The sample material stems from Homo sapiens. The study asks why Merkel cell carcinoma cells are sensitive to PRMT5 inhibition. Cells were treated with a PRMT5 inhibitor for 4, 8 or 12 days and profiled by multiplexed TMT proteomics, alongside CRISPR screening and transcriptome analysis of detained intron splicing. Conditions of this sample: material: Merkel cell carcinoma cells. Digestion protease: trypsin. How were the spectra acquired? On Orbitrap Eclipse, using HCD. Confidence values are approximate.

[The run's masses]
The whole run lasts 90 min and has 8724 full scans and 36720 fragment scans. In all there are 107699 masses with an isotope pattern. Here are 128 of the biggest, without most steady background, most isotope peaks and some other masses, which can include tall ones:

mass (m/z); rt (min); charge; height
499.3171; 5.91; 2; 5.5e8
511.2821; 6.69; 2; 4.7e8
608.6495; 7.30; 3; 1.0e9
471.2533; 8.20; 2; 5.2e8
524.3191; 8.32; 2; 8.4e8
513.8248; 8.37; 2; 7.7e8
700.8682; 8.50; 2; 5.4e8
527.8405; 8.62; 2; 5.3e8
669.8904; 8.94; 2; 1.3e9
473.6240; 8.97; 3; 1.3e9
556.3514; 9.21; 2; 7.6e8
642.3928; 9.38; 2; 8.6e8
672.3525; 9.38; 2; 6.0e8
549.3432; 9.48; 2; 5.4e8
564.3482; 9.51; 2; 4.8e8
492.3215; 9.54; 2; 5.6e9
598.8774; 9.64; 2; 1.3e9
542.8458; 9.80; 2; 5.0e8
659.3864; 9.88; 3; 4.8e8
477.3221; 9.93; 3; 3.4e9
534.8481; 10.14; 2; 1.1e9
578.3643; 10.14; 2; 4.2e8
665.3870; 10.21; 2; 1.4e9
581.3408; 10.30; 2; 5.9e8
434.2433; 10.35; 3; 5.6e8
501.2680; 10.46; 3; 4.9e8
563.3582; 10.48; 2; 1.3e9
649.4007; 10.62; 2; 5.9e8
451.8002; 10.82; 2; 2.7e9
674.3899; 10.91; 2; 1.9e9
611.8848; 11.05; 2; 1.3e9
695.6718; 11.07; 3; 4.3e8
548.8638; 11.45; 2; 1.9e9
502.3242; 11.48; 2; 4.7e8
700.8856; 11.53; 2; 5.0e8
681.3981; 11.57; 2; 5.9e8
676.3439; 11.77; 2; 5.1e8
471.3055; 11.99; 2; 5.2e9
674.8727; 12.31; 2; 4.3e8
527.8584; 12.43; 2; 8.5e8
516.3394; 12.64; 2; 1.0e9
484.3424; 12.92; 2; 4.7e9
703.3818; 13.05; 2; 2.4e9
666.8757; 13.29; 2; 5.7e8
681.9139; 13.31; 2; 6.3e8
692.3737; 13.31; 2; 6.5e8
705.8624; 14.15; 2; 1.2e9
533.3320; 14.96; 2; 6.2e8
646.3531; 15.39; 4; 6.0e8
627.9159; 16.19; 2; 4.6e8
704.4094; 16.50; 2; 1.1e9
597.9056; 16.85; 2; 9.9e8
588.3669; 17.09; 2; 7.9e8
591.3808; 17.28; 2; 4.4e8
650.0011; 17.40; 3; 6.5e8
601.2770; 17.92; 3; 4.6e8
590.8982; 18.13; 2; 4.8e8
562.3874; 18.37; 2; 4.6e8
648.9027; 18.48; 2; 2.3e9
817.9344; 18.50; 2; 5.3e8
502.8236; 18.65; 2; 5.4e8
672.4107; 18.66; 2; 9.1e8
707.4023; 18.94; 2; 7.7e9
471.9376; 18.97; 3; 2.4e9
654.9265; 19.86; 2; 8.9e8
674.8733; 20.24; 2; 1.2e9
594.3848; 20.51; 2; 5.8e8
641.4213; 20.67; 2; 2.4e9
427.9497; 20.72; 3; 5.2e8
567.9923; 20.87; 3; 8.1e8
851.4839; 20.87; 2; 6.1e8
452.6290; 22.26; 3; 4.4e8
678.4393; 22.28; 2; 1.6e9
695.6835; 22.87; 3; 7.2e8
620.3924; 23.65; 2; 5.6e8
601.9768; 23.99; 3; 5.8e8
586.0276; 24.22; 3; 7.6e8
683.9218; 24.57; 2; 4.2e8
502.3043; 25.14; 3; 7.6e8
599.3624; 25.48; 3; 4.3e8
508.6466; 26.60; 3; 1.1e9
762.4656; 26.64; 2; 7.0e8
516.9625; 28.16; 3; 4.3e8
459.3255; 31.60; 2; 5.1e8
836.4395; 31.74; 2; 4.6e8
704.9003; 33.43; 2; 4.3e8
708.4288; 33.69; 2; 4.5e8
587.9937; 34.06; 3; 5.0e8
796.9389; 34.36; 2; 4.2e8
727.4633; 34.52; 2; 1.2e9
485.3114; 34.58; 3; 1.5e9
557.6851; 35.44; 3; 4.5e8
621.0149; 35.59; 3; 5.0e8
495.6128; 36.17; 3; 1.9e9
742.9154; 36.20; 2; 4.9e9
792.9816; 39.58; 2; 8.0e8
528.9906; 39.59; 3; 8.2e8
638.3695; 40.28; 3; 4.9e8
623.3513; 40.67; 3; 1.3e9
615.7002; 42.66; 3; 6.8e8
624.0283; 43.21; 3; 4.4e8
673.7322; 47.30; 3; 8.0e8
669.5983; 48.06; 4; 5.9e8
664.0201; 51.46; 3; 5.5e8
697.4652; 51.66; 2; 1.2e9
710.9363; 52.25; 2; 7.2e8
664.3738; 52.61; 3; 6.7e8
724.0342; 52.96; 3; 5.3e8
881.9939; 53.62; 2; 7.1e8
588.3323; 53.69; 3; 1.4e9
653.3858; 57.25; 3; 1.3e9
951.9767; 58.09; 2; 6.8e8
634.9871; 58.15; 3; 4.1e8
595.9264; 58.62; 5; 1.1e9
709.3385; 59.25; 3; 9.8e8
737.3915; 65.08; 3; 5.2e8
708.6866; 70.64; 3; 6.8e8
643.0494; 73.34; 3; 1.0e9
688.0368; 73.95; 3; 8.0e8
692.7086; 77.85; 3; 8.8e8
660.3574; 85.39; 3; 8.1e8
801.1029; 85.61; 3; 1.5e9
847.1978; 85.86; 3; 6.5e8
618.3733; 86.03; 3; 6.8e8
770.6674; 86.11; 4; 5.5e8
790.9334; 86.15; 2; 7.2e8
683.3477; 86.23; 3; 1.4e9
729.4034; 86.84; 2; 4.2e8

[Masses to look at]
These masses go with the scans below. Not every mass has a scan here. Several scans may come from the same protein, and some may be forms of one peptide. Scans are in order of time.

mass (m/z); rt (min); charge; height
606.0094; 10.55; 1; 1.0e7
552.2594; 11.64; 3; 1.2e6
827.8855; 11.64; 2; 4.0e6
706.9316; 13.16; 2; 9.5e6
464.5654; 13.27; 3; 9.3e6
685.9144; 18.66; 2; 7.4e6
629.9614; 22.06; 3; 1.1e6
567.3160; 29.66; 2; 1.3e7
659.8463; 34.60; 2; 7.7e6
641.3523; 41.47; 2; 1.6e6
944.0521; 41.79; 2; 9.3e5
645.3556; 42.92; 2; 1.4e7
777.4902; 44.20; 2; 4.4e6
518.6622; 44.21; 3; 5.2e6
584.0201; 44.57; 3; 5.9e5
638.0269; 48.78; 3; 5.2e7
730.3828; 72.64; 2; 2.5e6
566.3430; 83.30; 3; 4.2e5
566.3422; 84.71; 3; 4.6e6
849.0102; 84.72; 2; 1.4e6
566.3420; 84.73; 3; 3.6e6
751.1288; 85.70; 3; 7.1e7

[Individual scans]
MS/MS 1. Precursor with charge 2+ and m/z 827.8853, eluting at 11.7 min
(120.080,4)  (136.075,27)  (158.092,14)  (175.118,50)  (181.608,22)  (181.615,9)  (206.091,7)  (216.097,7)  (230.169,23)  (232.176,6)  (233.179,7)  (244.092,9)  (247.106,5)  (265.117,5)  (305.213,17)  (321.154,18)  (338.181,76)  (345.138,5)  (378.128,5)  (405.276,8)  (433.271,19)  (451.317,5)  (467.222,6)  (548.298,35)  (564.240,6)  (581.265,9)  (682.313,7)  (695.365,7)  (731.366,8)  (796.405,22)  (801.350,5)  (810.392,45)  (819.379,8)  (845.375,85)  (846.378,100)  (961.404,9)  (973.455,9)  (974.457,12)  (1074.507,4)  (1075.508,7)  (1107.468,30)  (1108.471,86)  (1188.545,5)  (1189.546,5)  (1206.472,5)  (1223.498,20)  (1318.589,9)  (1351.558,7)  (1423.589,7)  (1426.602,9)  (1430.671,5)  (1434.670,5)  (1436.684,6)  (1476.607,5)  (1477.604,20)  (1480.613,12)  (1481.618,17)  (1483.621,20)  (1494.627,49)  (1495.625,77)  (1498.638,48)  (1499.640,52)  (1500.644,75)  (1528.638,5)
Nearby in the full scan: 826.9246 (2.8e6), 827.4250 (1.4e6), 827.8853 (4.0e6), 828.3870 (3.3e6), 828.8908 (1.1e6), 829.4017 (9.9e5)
Best candidate: (+304.21)-QDFDYTNEYR (0.99)
Protein: MORC family CW-type zinc finger protein 3 (MORC3, Q14149)
Annotation: imm F = 120.080; imm Y = 136.075; y1-NH3+ = 158.092; y1+ = 175.118; whole tag = 305.213; y2-NH3+ = 321.154; y2+ = 338.181; int(TNE) = 345.138; int(DFD) = 378.128; a1+ = 405.276; b1+ = 433.271; y3+ = 467.222; b2+ = 548.298; y4-NH3+ = 564.240; y4+ = 581.265; y5+ = 682.313; b3+ = 695.365; b4+ = 810.392; y6+ = 845.375; b5+ = 973.455; b6+ = 1074.507; y8+ = 1107.468; b7+ = 1188.545; b7+ isotope = 1189.546

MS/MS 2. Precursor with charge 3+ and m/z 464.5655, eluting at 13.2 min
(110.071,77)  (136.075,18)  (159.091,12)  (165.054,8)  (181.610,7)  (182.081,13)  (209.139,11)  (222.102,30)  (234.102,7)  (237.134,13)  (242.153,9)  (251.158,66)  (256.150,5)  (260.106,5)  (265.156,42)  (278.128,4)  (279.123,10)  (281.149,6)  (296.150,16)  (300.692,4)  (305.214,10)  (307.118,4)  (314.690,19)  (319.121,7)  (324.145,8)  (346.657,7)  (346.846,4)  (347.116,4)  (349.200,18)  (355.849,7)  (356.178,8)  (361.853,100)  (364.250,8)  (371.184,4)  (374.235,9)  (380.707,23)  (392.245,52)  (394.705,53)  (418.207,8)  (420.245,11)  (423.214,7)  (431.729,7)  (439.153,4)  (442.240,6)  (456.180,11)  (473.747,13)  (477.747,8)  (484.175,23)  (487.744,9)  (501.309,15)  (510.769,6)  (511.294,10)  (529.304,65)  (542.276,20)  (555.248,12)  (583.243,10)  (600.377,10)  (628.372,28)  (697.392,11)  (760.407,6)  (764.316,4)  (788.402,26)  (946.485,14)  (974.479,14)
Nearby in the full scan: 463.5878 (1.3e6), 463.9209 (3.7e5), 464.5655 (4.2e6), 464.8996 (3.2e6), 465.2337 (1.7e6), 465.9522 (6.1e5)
Best candidate: (+304.21)-SHVC(+57.02)WHVY (0.99)
Protein: N-alpha-acetyltransferase 15, NatA auxiliary subunit (NAA15, Q9BXJ9) (or a close relative)
Annotation: imm H = 110.071; imm Y = 136.075; imm W = 159.091; y1+ = 182.081; int(HV-CO) = 209.139; int(HV) = 237.134; b2-H2O++ = 256.150; int(VC(+57.02)) = 260.106; b2++ = 265.156; y2+ = 281.149; int(WH-CO) = 296.150; whole tag = 305.214; b3++ = 314.690; int(C(+57.02)W-CO) = 319.121; int(WH) = 324.145; int(C(+57.02)W) = 347.116; a1+ = 364.250; b1+ = 392.245; b4++ = 394.705; y3+ = 418.207; int(WHV) = 423.214; int(C(+57.02)WH) = 484.175; b5++ = 487.744; a2+ = 501.309; b2-H2O+ = 511.294; b2+ = 529.304; int(HVC(+57.02)W) = 583.243; a3+ = 600.377; b3+ = 628.372; a4+ = 760.407; y5+ = 764.316; b4+ = 788.402; a5+ = 946.485; b5+ = 974.479

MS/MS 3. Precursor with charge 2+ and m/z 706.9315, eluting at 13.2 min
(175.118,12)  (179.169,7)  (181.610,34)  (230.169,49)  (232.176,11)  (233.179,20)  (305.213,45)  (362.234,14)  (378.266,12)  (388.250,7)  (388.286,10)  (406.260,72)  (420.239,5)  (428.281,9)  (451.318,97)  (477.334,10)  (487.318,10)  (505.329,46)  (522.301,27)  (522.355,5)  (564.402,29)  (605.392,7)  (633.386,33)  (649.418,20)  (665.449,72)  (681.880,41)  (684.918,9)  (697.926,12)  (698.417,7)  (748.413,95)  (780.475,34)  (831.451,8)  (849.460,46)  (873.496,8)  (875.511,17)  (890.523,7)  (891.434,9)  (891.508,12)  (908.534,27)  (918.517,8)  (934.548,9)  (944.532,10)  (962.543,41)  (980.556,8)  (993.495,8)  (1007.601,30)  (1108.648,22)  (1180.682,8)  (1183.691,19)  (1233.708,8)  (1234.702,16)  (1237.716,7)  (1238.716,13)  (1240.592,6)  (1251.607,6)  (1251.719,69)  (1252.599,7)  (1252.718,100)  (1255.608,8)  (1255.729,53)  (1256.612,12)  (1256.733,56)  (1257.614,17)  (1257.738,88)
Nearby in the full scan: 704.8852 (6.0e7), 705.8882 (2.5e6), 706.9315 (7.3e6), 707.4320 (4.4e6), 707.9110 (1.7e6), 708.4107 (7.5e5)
Best candidate: (+304.21)-TVQDTLK(+304.21) (0.99)
Protein: WASH complex subunit 5 (WASHC5, Q12768)
Annotation: whole tag = 305.213; a1+ = 378.266; b1+ = 406.260; y1+ = 451.318; a2+ = 477.334; b2-H2O+ = 487.318; b2+ = 505.329; y2+ = 564.402; a3+ = 605.392; b3+ = 633.386; y3+ = 665.449; precursor-H2O++ = 697.926; precursor-NH3++ = 698.417; b4+ = 748.413; y4+ = 780.475; b5-H2O+ = 831.451; b5+ = 849.460; y5-H2O+ = 890.523; y5-NH3+ = 891.508; y5+ = 908.534; a6+ = 934.548; b6-H2O+ = 944.532; b6+ = 962.543; y6+ = 1007.601

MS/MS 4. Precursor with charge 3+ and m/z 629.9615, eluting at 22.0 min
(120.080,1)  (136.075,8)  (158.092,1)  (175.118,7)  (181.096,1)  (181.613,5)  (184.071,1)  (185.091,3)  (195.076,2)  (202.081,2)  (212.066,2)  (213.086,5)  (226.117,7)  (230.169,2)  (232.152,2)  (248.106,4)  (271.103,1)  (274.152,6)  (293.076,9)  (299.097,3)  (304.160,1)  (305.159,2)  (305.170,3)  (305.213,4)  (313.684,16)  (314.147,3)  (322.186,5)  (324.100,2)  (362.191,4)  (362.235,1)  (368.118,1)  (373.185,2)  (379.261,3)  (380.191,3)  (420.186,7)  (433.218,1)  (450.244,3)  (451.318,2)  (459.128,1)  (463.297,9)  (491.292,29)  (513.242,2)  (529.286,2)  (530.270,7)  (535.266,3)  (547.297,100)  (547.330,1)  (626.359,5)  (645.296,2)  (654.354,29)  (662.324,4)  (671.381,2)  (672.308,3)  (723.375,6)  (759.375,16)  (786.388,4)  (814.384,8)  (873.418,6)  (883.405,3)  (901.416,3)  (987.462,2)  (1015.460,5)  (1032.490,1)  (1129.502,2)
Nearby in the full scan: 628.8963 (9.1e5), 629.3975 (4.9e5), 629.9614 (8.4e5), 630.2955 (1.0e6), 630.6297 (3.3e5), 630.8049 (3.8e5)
Best candidate: (+304.21)-WYC(+57.02)SNNPDPQFR (0.99)
Protein: MORC family CW-type zinc finger protein 3 (MORC3, Q14149)
Annotation: imm F = 120.080; imm Y = 136.075; y1-NH3+ = 158.092; y1+ = 175.118; int(SN-H2O) = 184.071; int(PD-CO) = 185.091; int(SN) = 202.081; int(PD) = 213.086; int(PQ) = 226.117; y4++ = 274.152; y2-NH3+ = 305.159; whole tag = 305.213; y2+ = 322.186; int(YC(+57.02)) = 324.100; int(PQF) = 373.185; y6++ = 380.191; y3-NH3+ = 433.218; y3+ = 450.244; a1+ = 463.297; b1+ = 491.292; y4-H2O+ = 529.286; y4-NH3+ = 530.270; y4+ = 547.297; a2+ = 626.359; y5-NH3+ = 645.296; b2+ = 654.354; y5+ = 662.324; y6+ = 759.375; a3+ = 786.388; b3+ = 814.384; y7+ = 873.418; b4-H2O+ = 883.405; b4+ = 901.416; y8+ = 987.462; b5+ = 1015.460; b6+ = 1129.502

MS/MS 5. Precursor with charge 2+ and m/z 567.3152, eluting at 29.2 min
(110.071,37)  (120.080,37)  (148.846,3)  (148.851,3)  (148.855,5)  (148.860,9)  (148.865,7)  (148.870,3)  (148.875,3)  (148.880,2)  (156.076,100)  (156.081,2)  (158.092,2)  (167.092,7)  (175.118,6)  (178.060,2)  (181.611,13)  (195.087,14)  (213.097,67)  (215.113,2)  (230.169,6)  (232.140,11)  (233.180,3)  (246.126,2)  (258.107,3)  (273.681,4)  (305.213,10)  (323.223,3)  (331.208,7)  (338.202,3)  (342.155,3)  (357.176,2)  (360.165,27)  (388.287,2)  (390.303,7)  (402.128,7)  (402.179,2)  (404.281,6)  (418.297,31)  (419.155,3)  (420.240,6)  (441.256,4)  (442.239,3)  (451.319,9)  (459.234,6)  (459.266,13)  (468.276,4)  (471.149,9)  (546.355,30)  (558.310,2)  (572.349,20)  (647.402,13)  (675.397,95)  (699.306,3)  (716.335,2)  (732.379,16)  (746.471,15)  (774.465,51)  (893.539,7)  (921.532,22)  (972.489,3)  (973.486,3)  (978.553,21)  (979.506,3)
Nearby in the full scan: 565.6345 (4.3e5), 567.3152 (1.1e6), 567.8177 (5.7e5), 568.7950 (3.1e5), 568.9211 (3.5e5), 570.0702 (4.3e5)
Best candidate: (+304.21)-LQEVFGH (0.99)
Protein: Arginine--tRNA ligase, cytoplasmic (RARS1, P54136)
Annotation: imm H = 110.071; imm F = 120.080; y1+ = 156.076; y2-H2O+ = 195.087; y2+ = 213.097; int(QE) = 258.107; whole tag = 305.213; y3-H2O+ = 342.155; int(QEV) = 357.176; y3+ = 360.165; a1+ = 390.303; b1+ = 418.297; y4+ = 459.234; b2+ = 546.355; precursor-H2O++ = 558.310; a3+ = 647.402; b3+ = 675.397; y6-NH3+ = 699.306; y6+ = 716.335; a4+ = 746.471; b4+ = 774.465; a5+ = 893.539; b5+ = 921.532; b6+ = 978.553

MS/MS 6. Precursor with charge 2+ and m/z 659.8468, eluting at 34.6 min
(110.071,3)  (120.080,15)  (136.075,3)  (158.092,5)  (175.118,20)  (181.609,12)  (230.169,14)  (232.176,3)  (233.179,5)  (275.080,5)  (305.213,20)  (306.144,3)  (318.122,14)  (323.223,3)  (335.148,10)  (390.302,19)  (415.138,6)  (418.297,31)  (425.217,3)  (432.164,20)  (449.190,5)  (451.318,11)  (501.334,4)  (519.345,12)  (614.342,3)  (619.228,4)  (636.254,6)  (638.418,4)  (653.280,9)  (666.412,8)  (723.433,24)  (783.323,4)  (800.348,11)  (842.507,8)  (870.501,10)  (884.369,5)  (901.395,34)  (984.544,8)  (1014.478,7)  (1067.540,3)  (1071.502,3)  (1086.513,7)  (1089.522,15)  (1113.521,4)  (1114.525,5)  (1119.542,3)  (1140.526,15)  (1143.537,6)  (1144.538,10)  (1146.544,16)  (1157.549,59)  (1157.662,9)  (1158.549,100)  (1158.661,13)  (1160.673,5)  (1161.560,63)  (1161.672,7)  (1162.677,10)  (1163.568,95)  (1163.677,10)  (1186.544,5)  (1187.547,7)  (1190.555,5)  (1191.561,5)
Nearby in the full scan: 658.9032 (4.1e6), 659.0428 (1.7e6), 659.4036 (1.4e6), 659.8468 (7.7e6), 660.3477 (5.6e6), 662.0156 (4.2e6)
Best candidate: (+304.21)-ITFGFNC(+57.02)R (0.99)
Protein: MORC family CW-type zinc finger protein 3 (MORC3, Q14149)
Annotation: imm F = 120.080; y1-NH3+ = 158.092; y1+ = 175.118; whole tag = 305.213; int(TFG) = 306.144; y2-NH3+ = 318.122; y2+ = 335.148; a1+ = 390.302; b1+ = 418.297; y3-NH3+ = 432.164; y3+ = 449.190; b2-H2O+ = 501.334; b2+ = 519.345; y5-NH3+ = 636.254; a3+ = 638.418; y5+ = 653.280; b3+ = 666.412; b4+ = 723.433; y6-NH3+ = 783.323; y6+ = 800.348; a5+ = 842.507; b5+ = 870.501; y7-NH3+ = 884.369; y7+ = 901.395; b6+ = 984.544

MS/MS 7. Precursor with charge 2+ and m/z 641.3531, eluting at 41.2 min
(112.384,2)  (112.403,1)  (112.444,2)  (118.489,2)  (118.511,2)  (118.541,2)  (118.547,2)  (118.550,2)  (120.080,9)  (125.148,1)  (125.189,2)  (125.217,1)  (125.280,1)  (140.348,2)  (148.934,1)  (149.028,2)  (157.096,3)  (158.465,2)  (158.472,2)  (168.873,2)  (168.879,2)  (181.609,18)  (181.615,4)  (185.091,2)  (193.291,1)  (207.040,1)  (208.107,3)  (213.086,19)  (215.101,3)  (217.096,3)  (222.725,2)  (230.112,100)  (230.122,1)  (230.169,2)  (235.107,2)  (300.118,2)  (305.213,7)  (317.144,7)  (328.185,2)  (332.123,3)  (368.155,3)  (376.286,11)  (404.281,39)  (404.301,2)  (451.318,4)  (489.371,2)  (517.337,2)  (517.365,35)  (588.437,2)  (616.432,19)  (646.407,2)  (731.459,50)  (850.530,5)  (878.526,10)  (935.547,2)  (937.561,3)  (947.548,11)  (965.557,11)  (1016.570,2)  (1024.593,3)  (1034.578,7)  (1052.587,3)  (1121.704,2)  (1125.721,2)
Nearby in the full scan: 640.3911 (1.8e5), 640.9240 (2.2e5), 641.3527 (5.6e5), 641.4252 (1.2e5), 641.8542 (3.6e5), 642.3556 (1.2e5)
Best candidate: (+304.21)-VIVDFSSPN (0.99)
Protein: Arginine--tRNA ligase, cytoplasmic (RARS1, P54136)
Annotation: imm F = 120.080; int(SP-CO) = 157.096; int(SP) = 185.091; y2-NH3+ = 213.086; int(VD) = 215.101; int(FS-H2O) = 217.096; y2+ = 230.112; int(FS) = 235.107; y3-NH3+ = 300.118; whole tag = 305.213; y3+ = 317.144; int(IVD) = 328.185; a1+ = 376.286; b1+ = 404.281; a2+ = 489.371; b2+ = 517.365; a3+ = 588.437; b3+ = 616.432; b4+ = 731.459; a5+ = 850.530; b5+ = 878.526; a6+ = 937.561; b6-H2O+ = 947.548; b6+ = 965.557; a7+ = 1024.593; b7-H2O+ = 1034.578; b7+ = 1052.587

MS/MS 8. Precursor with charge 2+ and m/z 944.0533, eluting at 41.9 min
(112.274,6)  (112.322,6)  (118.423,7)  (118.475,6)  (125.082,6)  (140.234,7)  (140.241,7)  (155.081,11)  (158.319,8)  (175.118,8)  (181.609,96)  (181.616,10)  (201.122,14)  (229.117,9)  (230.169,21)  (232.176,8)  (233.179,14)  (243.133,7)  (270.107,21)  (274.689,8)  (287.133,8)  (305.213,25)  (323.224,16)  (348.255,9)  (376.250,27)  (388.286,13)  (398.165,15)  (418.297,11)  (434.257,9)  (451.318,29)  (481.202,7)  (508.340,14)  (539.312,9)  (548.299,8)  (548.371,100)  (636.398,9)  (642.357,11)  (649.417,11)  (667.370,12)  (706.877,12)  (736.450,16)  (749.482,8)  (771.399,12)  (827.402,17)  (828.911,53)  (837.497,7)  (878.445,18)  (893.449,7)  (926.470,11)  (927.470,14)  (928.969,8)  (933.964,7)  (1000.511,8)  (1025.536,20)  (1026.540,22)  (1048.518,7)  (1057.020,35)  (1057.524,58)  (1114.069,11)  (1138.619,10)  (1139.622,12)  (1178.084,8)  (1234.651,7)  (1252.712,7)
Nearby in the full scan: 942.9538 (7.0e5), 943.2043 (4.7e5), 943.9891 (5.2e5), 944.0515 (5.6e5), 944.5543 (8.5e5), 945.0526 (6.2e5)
Best candidate: (+304.21)-AYQC(+57.02)VVLLQGK(+304.21) (0.99)
Protein: Arginine--tRNA ligase, cytoplasmic (RARS1, P54136)
Annotation: whole tag = 305.213; a1+ = 348.255; b1+ = 376.250; y1+ = 451.318; y2+ = 508.340; b2+ = 539.312; y3+ = 636.398; b3+ = 667.370; y4+ = 749.482; b4+ = 827.402; b5+ = 926.470; b6+ = 1025.536; b6+ isotope = 1026.540; b7+ = 1138.619; b7+ isotope = 1139.622
Apparently also in the isolation window: (+304.21)-ENSESK(+304.21)EEDVEIDIELAPGDQTSTPK(+304.21), 4+, precursor 943.99. Ions: b2+ = 548.299; y2+ = 548.371; y3+ = 649.417; y4+ = 736.450; y5+ = 837.497; y9+ = 1234.651

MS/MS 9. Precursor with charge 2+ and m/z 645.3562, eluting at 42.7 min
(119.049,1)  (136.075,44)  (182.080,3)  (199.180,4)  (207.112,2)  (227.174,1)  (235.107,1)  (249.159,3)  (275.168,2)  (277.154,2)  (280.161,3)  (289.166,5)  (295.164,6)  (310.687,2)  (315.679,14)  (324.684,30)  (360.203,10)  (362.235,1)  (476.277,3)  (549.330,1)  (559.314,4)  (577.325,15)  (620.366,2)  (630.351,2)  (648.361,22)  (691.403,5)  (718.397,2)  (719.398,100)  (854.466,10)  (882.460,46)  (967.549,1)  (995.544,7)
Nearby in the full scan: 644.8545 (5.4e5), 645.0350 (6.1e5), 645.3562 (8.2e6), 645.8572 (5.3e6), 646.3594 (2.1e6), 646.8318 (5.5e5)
Best candidate: (+304.21)-GNTAAYLLY (0.99)
Protein: Arginine--tRNA ligase, cytoplasmic (RARS1, P54136)
Annotation: imm Y = 136.075; y1+ = 182.080; int(LL-CO) = 199.180; int(AY-CO) = 207.112; int(LL) = 227.174; int(AY) = 235.107; y2-H2O+ = 277.154; y2+ = 295.164; b1+ = 362.235; b2+ = 476.277; a3+ = 549.330; b3-H2O+ = 559.314; b3+ = 577.325; a4+ = 620.366; b4-H2O+ = 630.351; b4+ = 648.361; a5+ = 691.403; b5+ = 719.398; a6+ = 854.466; b6+ = 882.460; a7+ = 967.549; b7+ = 995.544

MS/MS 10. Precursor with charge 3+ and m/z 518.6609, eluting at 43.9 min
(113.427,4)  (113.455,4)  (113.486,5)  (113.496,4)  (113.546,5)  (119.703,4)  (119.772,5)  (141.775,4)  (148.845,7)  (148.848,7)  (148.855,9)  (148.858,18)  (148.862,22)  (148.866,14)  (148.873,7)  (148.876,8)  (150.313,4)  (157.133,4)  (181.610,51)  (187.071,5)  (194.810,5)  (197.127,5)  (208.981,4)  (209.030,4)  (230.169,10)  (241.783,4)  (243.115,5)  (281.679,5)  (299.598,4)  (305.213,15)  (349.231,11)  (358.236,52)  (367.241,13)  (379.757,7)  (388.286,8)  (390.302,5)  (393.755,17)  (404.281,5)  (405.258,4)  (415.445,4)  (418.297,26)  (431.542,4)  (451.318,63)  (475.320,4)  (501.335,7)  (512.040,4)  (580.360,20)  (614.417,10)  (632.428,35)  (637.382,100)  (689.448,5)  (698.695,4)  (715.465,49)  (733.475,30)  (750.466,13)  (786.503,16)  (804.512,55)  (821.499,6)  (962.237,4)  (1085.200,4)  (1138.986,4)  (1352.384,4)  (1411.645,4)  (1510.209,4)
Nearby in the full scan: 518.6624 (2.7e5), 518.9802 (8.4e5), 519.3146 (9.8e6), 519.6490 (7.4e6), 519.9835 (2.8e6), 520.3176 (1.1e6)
Best candidate: (+304.21)-LTITALGEK(+304.21) (0.99)
Protein: MORC family CW-type zinc finger protein 3 (MORC3, Q14149)
Annotation: int(GE) = 187.071; y2-H2O++ = 281.679; whole tag = 305.213; a1+ = 390.302; b1+ = 418.297; y1+ = 451.318; b2-H2O+ = 501.335; y2+ = 580.360; b3-H2O+ = 614.417; b3+ = 632.428; y3+ = 637.382; b4-H2O+ = 715.465; b4+ = 733.475; y4+ = 750.466; b5-H2O+ = 786.503; b5+ = 804.512; y5+ = 821.499

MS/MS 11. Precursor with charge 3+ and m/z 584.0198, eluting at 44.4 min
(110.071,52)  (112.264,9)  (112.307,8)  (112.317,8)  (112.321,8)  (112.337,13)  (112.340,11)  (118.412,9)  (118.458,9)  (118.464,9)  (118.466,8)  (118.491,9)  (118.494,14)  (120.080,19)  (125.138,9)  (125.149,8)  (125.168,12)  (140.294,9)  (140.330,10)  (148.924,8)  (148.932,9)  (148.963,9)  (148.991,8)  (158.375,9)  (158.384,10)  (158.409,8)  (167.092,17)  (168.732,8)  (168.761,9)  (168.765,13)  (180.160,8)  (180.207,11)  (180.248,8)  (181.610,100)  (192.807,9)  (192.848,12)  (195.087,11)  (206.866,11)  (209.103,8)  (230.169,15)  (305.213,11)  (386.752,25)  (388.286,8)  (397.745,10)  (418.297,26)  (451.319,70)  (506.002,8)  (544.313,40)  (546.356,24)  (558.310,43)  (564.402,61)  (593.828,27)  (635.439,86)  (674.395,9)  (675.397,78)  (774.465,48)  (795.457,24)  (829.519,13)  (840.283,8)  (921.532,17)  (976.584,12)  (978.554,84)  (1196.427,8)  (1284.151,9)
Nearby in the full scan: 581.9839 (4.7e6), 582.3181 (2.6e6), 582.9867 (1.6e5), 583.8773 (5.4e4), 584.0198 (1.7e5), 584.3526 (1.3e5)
Against scan 5, this peptide measures about 616.42 Da heavier. The peaks in common include that scan's b1+, b2+, b3+, b4+, b5+ and b6+. Shifted by that mass: that scan's y2+ to 829.519 (y5+ here), y3+ to 976.584 (y6+ here).
Best candidate: (+304.21)-LQEVFGHAIK(+304.21) (0.99)
Protein: Arginine--tRNA ligase, cytoplasmic (RARS1, P54136)
Annotation: imm H = 110.071; imm F = 120.080; int(GH-CO) = 167.092; int(GH) = 195.087; int(HA) = 209.103; whole tag = 305.213; y4++ = 386.752; b1+ = 418.297; y1+ = 451.319; b2+ = 546.356; b7++ = 558.310; y2+ = 564.402; b8++ = 593.828; y3+ = 635.439; b3+ = 675.397; b4+ = 774.465; y5+ = 829.519; b5+ = 921.532; y6+ = 976.584; b6+ = 978.554

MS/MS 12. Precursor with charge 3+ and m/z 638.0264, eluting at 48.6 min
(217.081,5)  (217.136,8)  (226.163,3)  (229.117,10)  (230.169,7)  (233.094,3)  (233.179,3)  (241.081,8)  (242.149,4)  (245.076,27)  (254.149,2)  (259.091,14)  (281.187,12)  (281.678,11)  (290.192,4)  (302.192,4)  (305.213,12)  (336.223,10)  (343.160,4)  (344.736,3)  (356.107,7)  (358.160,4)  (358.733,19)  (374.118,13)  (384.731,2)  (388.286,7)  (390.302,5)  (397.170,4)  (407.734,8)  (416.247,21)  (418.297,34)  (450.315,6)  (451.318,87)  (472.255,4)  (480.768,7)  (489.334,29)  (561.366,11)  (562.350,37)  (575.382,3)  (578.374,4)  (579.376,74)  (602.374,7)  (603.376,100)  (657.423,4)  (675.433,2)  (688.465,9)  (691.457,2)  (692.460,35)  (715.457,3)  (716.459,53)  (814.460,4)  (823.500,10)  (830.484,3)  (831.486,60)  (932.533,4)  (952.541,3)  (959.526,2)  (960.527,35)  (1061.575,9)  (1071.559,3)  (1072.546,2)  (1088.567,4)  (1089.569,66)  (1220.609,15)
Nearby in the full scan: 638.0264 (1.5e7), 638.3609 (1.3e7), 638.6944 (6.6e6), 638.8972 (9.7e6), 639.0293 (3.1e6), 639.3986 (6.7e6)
Best candidate: (+304.21)-LANIDEEMLQK(+304.21) (0.99)
Protein: Arginine--tRNA ligase, cytoplasmic (RARS1, P54136)
Annotation: int(DE-CO) = 217.081; y1++ = 226.163; int(ID) = 229.117; int(EE-H2O) = 241.081; int(LQ) = 242.149; int(DE) = 245.076; int(EE) = 259.091; y2-NH3++ = 281.678; y2++ = 290.192; whole tag = 305.213; int(NID) = 343.160; int(DEE-H2O) = 356.107; int(IDE) = 358.160; int(DEE) = 374.118; a1+ = 390.302; b1+ = 418.297; y1+ = 451.318; b2+ = 489.334; y2-H2O+ = 561.366; y2-NH3+ = 562.350; a3+ = 575.382; y2+ = 579.376; b3+ = 603.376; y3-NH3+ = 675.433; a4+ = 688.465; y3+ = 692.460; b4+ = 716.459; b5-NH3+ = 814.460; y4+ = 823.500; b5+ = 831.486; a6+ = 932.533; y5+ = 952.541; b6+ = 960.527; a7+ = 1061.575; b7-H2O+ = 1071.559; b7-NH3+ = 1072.546; b7+ = 1089.569; b8+ = 1220.609

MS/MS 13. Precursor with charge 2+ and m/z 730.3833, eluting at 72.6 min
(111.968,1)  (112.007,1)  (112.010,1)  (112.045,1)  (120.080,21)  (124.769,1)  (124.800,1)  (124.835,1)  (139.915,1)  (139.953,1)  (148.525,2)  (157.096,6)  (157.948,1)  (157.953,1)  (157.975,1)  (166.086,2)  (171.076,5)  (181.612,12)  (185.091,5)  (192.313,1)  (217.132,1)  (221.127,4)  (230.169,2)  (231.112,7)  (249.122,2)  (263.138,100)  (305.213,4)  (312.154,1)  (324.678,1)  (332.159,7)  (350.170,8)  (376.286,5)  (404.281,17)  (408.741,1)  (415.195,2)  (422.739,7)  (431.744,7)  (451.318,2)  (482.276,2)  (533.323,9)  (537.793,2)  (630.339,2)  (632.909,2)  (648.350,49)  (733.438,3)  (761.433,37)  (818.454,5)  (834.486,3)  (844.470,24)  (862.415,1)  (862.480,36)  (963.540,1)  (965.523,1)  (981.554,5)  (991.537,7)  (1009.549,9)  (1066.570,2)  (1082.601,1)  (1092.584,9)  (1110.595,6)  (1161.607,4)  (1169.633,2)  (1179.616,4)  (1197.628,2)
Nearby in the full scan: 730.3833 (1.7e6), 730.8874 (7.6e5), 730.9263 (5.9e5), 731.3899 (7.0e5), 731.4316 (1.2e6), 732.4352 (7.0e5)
Best candidate: (+304.21)-VEDLTFTSPF (0.99)
Protein: Protein arginine N-methyltransferase 1 (PRMT1, Q99873)
Annotation: imm F = 120.080; int(SP-CO) = 157.096; y1+ = 166.086; int(SP) = 185.091; int(TF-CO) = 221.127; int(TF-H2O) = 231.112; int(TF) = 249.122; y2+ = 263.138; whole tag = 305.213; y3-H2O+ = 332.159; y3+ = 350.170; a1+ = 376.286; b1+ = 404.281; b2+ = 533.323; b3-H2O+ = 630.339; b3+ = 648.350; a4+ = 733.438; b4+ = 761.433; a5+ = 834.486; b5-H2O+ = 844.470; b5+ = 862.480; a6+ = 981.554; b6-H2O+ = 991.537; b6+ = 1009.549; a7+ = 1082.601; b7-H2O+ = 1092.584; b7+ = 1110.595; a8+ = 1169.633; b8-H2O+ = 1179.616; b8+ = 1197.628

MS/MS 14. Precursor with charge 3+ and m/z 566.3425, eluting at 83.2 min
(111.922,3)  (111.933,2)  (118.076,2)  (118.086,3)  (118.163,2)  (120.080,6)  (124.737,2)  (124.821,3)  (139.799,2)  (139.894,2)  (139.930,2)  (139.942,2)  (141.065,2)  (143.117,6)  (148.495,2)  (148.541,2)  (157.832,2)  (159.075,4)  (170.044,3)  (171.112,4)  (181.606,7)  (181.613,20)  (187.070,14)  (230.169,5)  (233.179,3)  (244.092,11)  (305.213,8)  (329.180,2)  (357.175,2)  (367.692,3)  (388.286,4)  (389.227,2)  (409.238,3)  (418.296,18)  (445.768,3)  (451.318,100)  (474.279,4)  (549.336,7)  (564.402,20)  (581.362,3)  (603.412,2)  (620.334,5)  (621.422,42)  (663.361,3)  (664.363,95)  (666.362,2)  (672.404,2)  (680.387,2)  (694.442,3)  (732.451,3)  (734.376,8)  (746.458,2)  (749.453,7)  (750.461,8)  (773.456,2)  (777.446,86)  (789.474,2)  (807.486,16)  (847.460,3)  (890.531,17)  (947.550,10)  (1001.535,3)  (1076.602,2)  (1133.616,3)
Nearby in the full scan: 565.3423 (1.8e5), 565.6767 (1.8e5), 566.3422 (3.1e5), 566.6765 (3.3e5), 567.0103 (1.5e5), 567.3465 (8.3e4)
Best candidate: (+304.21)-LMDLLGEGLK(+304.21) (0.99)
Protein: Arginine--tRNA ligase, cytoplasmic (RARS1, P54136)
Annotation: int(LG-CO) = 143.117; int(GE-CO) = 159.075; int(LG) = 171.112; int(GE) = 187.070; int(GEG) = 244.092; whole tag = 305.213; int(LGEG) = 357.175; b1+ = 418.296; y1+ = 451.318; b2+ = 549.336; y2+ = 564.402; y3-H2O+ = 603.412; y3+ = 621.422; b3+ = 664.363; y4-H2O+ = 732.451; a4+ = 749.453; y4+ = 750.461; b4+ = 777.446; y5-H2O+ = 789.474; y5+ = 807.486; b5+ = 890.531; b6+ = 947.550; b7+ = 1076.602; b8+ = 1133.616

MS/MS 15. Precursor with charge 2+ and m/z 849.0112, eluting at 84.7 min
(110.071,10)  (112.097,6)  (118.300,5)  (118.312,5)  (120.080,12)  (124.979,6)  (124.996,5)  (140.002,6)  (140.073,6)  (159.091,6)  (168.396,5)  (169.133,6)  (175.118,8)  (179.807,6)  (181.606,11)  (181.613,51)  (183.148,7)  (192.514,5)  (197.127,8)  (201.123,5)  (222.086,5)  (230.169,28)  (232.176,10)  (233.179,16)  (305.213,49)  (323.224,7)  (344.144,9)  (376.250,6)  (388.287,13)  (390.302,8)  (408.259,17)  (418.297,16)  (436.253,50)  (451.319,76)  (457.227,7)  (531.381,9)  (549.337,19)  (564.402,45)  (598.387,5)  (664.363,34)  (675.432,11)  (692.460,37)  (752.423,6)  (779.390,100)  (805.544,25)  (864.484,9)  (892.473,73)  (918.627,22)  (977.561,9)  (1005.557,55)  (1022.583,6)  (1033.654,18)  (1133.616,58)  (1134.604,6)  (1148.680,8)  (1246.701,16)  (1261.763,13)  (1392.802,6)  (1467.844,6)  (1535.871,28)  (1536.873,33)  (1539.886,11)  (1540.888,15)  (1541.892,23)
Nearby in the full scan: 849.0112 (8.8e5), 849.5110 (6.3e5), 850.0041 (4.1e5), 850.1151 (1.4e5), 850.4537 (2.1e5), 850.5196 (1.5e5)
The same neutral mass as scan 14, at another charge, but 2 min later. Shared peaks include scan 14's b1+, b2+, b3+, b8+, y1+ and y2+.
Best candidate: (+304.21)-LMDLLGEGLK(+304.21) (0.90)
Protein: Arginine--tRNA ligase, cytoplasmic (RARS1, P54136)
Annotation: whole tag = 305.213; a1+ = 390.302; b1+ = 418.297; y1+ = 451.319; b2+ = 549.337; y2+ = 564.402; b3+ = 664.363; y7+ = 1033.654; b8+ = 1133.616; y8+ = 1148.680; b9+ = 1246.701

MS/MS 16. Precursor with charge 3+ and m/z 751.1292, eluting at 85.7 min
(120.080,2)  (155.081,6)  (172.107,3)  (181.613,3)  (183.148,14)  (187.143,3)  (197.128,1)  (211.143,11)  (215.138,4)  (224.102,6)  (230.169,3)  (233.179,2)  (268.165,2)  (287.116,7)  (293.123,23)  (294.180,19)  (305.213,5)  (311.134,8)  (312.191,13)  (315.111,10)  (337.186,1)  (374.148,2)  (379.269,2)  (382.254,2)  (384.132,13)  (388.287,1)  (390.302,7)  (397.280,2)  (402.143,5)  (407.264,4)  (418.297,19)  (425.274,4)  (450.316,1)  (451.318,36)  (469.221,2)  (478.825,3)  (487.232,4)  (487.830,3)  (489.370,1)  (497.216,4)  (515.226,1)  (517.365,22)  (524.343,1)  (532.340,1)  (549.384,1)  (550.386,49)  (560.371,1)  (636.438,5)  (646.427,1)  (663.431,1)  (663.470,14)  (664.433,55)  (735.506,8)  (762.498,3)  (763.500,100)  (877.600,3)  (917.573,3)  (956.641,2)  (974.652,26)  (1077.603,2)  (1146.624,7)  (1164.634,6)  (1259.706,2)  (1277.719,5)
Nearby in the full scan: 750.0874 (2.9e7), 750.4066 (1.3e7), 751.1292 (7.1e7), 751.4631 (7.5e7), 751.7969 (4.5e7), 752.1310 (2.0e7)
Best candidate: (+304.21)-IVFVPGC(+57.02)SIPLTIVK(+304.21) (0.99)
Protein: Arginine--tRNA ligase, cytoplasmic (RARS1, P54136)
Annotation: imm F = 120.080; int(PG) = 155.081; int(IP-CO) = 183.148; int(LT-CO) = 187.143; int(VP) = 197.128; int(IP) = 211.143; int(LT) = 215.138; int(PLT-H2O) = 294.180; whole tag = 305.213; int(PLT) = 312.191; int(PGC(+57.02)) = 315.111; a1+ = 390.302; int(PGC(+57.02)S) = 402.143; b1+ = 418.297; int(IPLT) = 425.274; y1+ = 451.318; y6-H2O++ = 478.825; y6++ = 487.830; a2+ = 489.370; int(PGC(+57.02)SI) = 515.226; b2+ = 517.365; int(PLTIV) = 524.343; y2+ = 550.386; a3+ = 636.438; b3-H2O+ = 646.427; y3+ = 663.470; b3+ = 664.433; a4+ = 735.506; b4+ = 763.500; y5+ = 877.600; b6+ = 917.573; y6-H2O+ = 956.641; y6+ = 974.652; b7+ = 1077.603; b8-H2O+ = 1146.624; b8+ = 1164.634; b9-H2O+ = 1259.706; b9+ = 1277.719

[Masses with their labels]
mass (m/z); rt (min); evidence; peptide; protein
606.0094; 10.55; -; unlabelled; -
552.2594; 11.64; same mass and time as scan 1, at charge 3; (+304.21)-QDFDYTNEYR; MORC3
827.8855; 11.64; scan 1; (+304.21)-QDFDYTNEYR; MORC3
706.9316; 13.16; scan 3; (+304.21)-TVQDTLK(+304.21); WASHC5
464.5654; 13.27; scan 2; (+304.21)-SHVC(+57.02)WHVY; NAA15 (or a close relative)
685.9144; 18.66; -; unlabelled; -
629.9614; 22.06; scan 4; (+304.21)-WYC(+57.02)SNNPDPQFR; MORC3
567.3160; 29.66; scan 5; (+304.21)-LQEVFGH; RARS1
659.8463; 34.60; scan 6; (+304.21)-ITFGFNC(+57.02)R; MORC3
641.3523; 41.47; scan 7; (+304.21)-VIVDFSSPN; RARS1
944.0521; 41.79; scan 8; (+304.21)-AYQC(+57.02)VVLLQGK(+304.21); RARS1
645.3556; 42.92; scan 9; (+304.21)-GNTAAYLLY; RARS1
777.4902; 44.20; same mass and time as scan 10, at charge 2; (+304.21)-LTITALGEK(+304.21); MORC3
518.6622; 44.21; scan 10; (+304.21)-LTITALGEK(+304.21); MORC3
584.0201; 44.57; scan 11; (+304.21)-LQEVFGHAIK(+304.21); RARS1
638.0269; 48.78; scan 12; (+304.21)-LANIDEEMLQK(+304.21); RARS1
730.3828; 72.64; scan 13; (+304.21)-VEDLTFTSPF; PRMT1
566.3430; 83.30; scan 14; (+304.21)-LMDLLGEGLK(+304.21); RARS1
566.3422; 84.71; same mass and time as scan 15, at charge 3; (+304.21)-LMDLLGEGLK(+304.21); RARS1
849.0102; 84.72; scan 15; (+304.21)-LMDLLGEGLK(+304.21); RARS1
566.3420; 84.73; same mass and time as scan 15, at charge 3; (+304.21)-LMDLLGEGLK(+304.21); RARS1
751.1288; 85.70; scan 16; (+304.21)-IVFVPGC(+57.02)SIPLTIVK(+304.21); RARS1

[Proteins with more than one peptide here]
- Scans 1, 4, 6 and 10: 4 peptides of MORC family CW-type zinc finger protein 3 (MORC3, Q14149). These scans cover residues 301-308, 359-377 and 433-444 of its 939 residues.
- Scans 5, 7, 8, 9, 11, 12, 14, 15 and 16: 8 peptides of Arginine--tRNA ligase, cytoplasmic (RARS1, P54136). These scans cover residues 80-89, 194-202, 290-300, 363-377, 462-471, 528-536 and 547-557 of its 660 residues.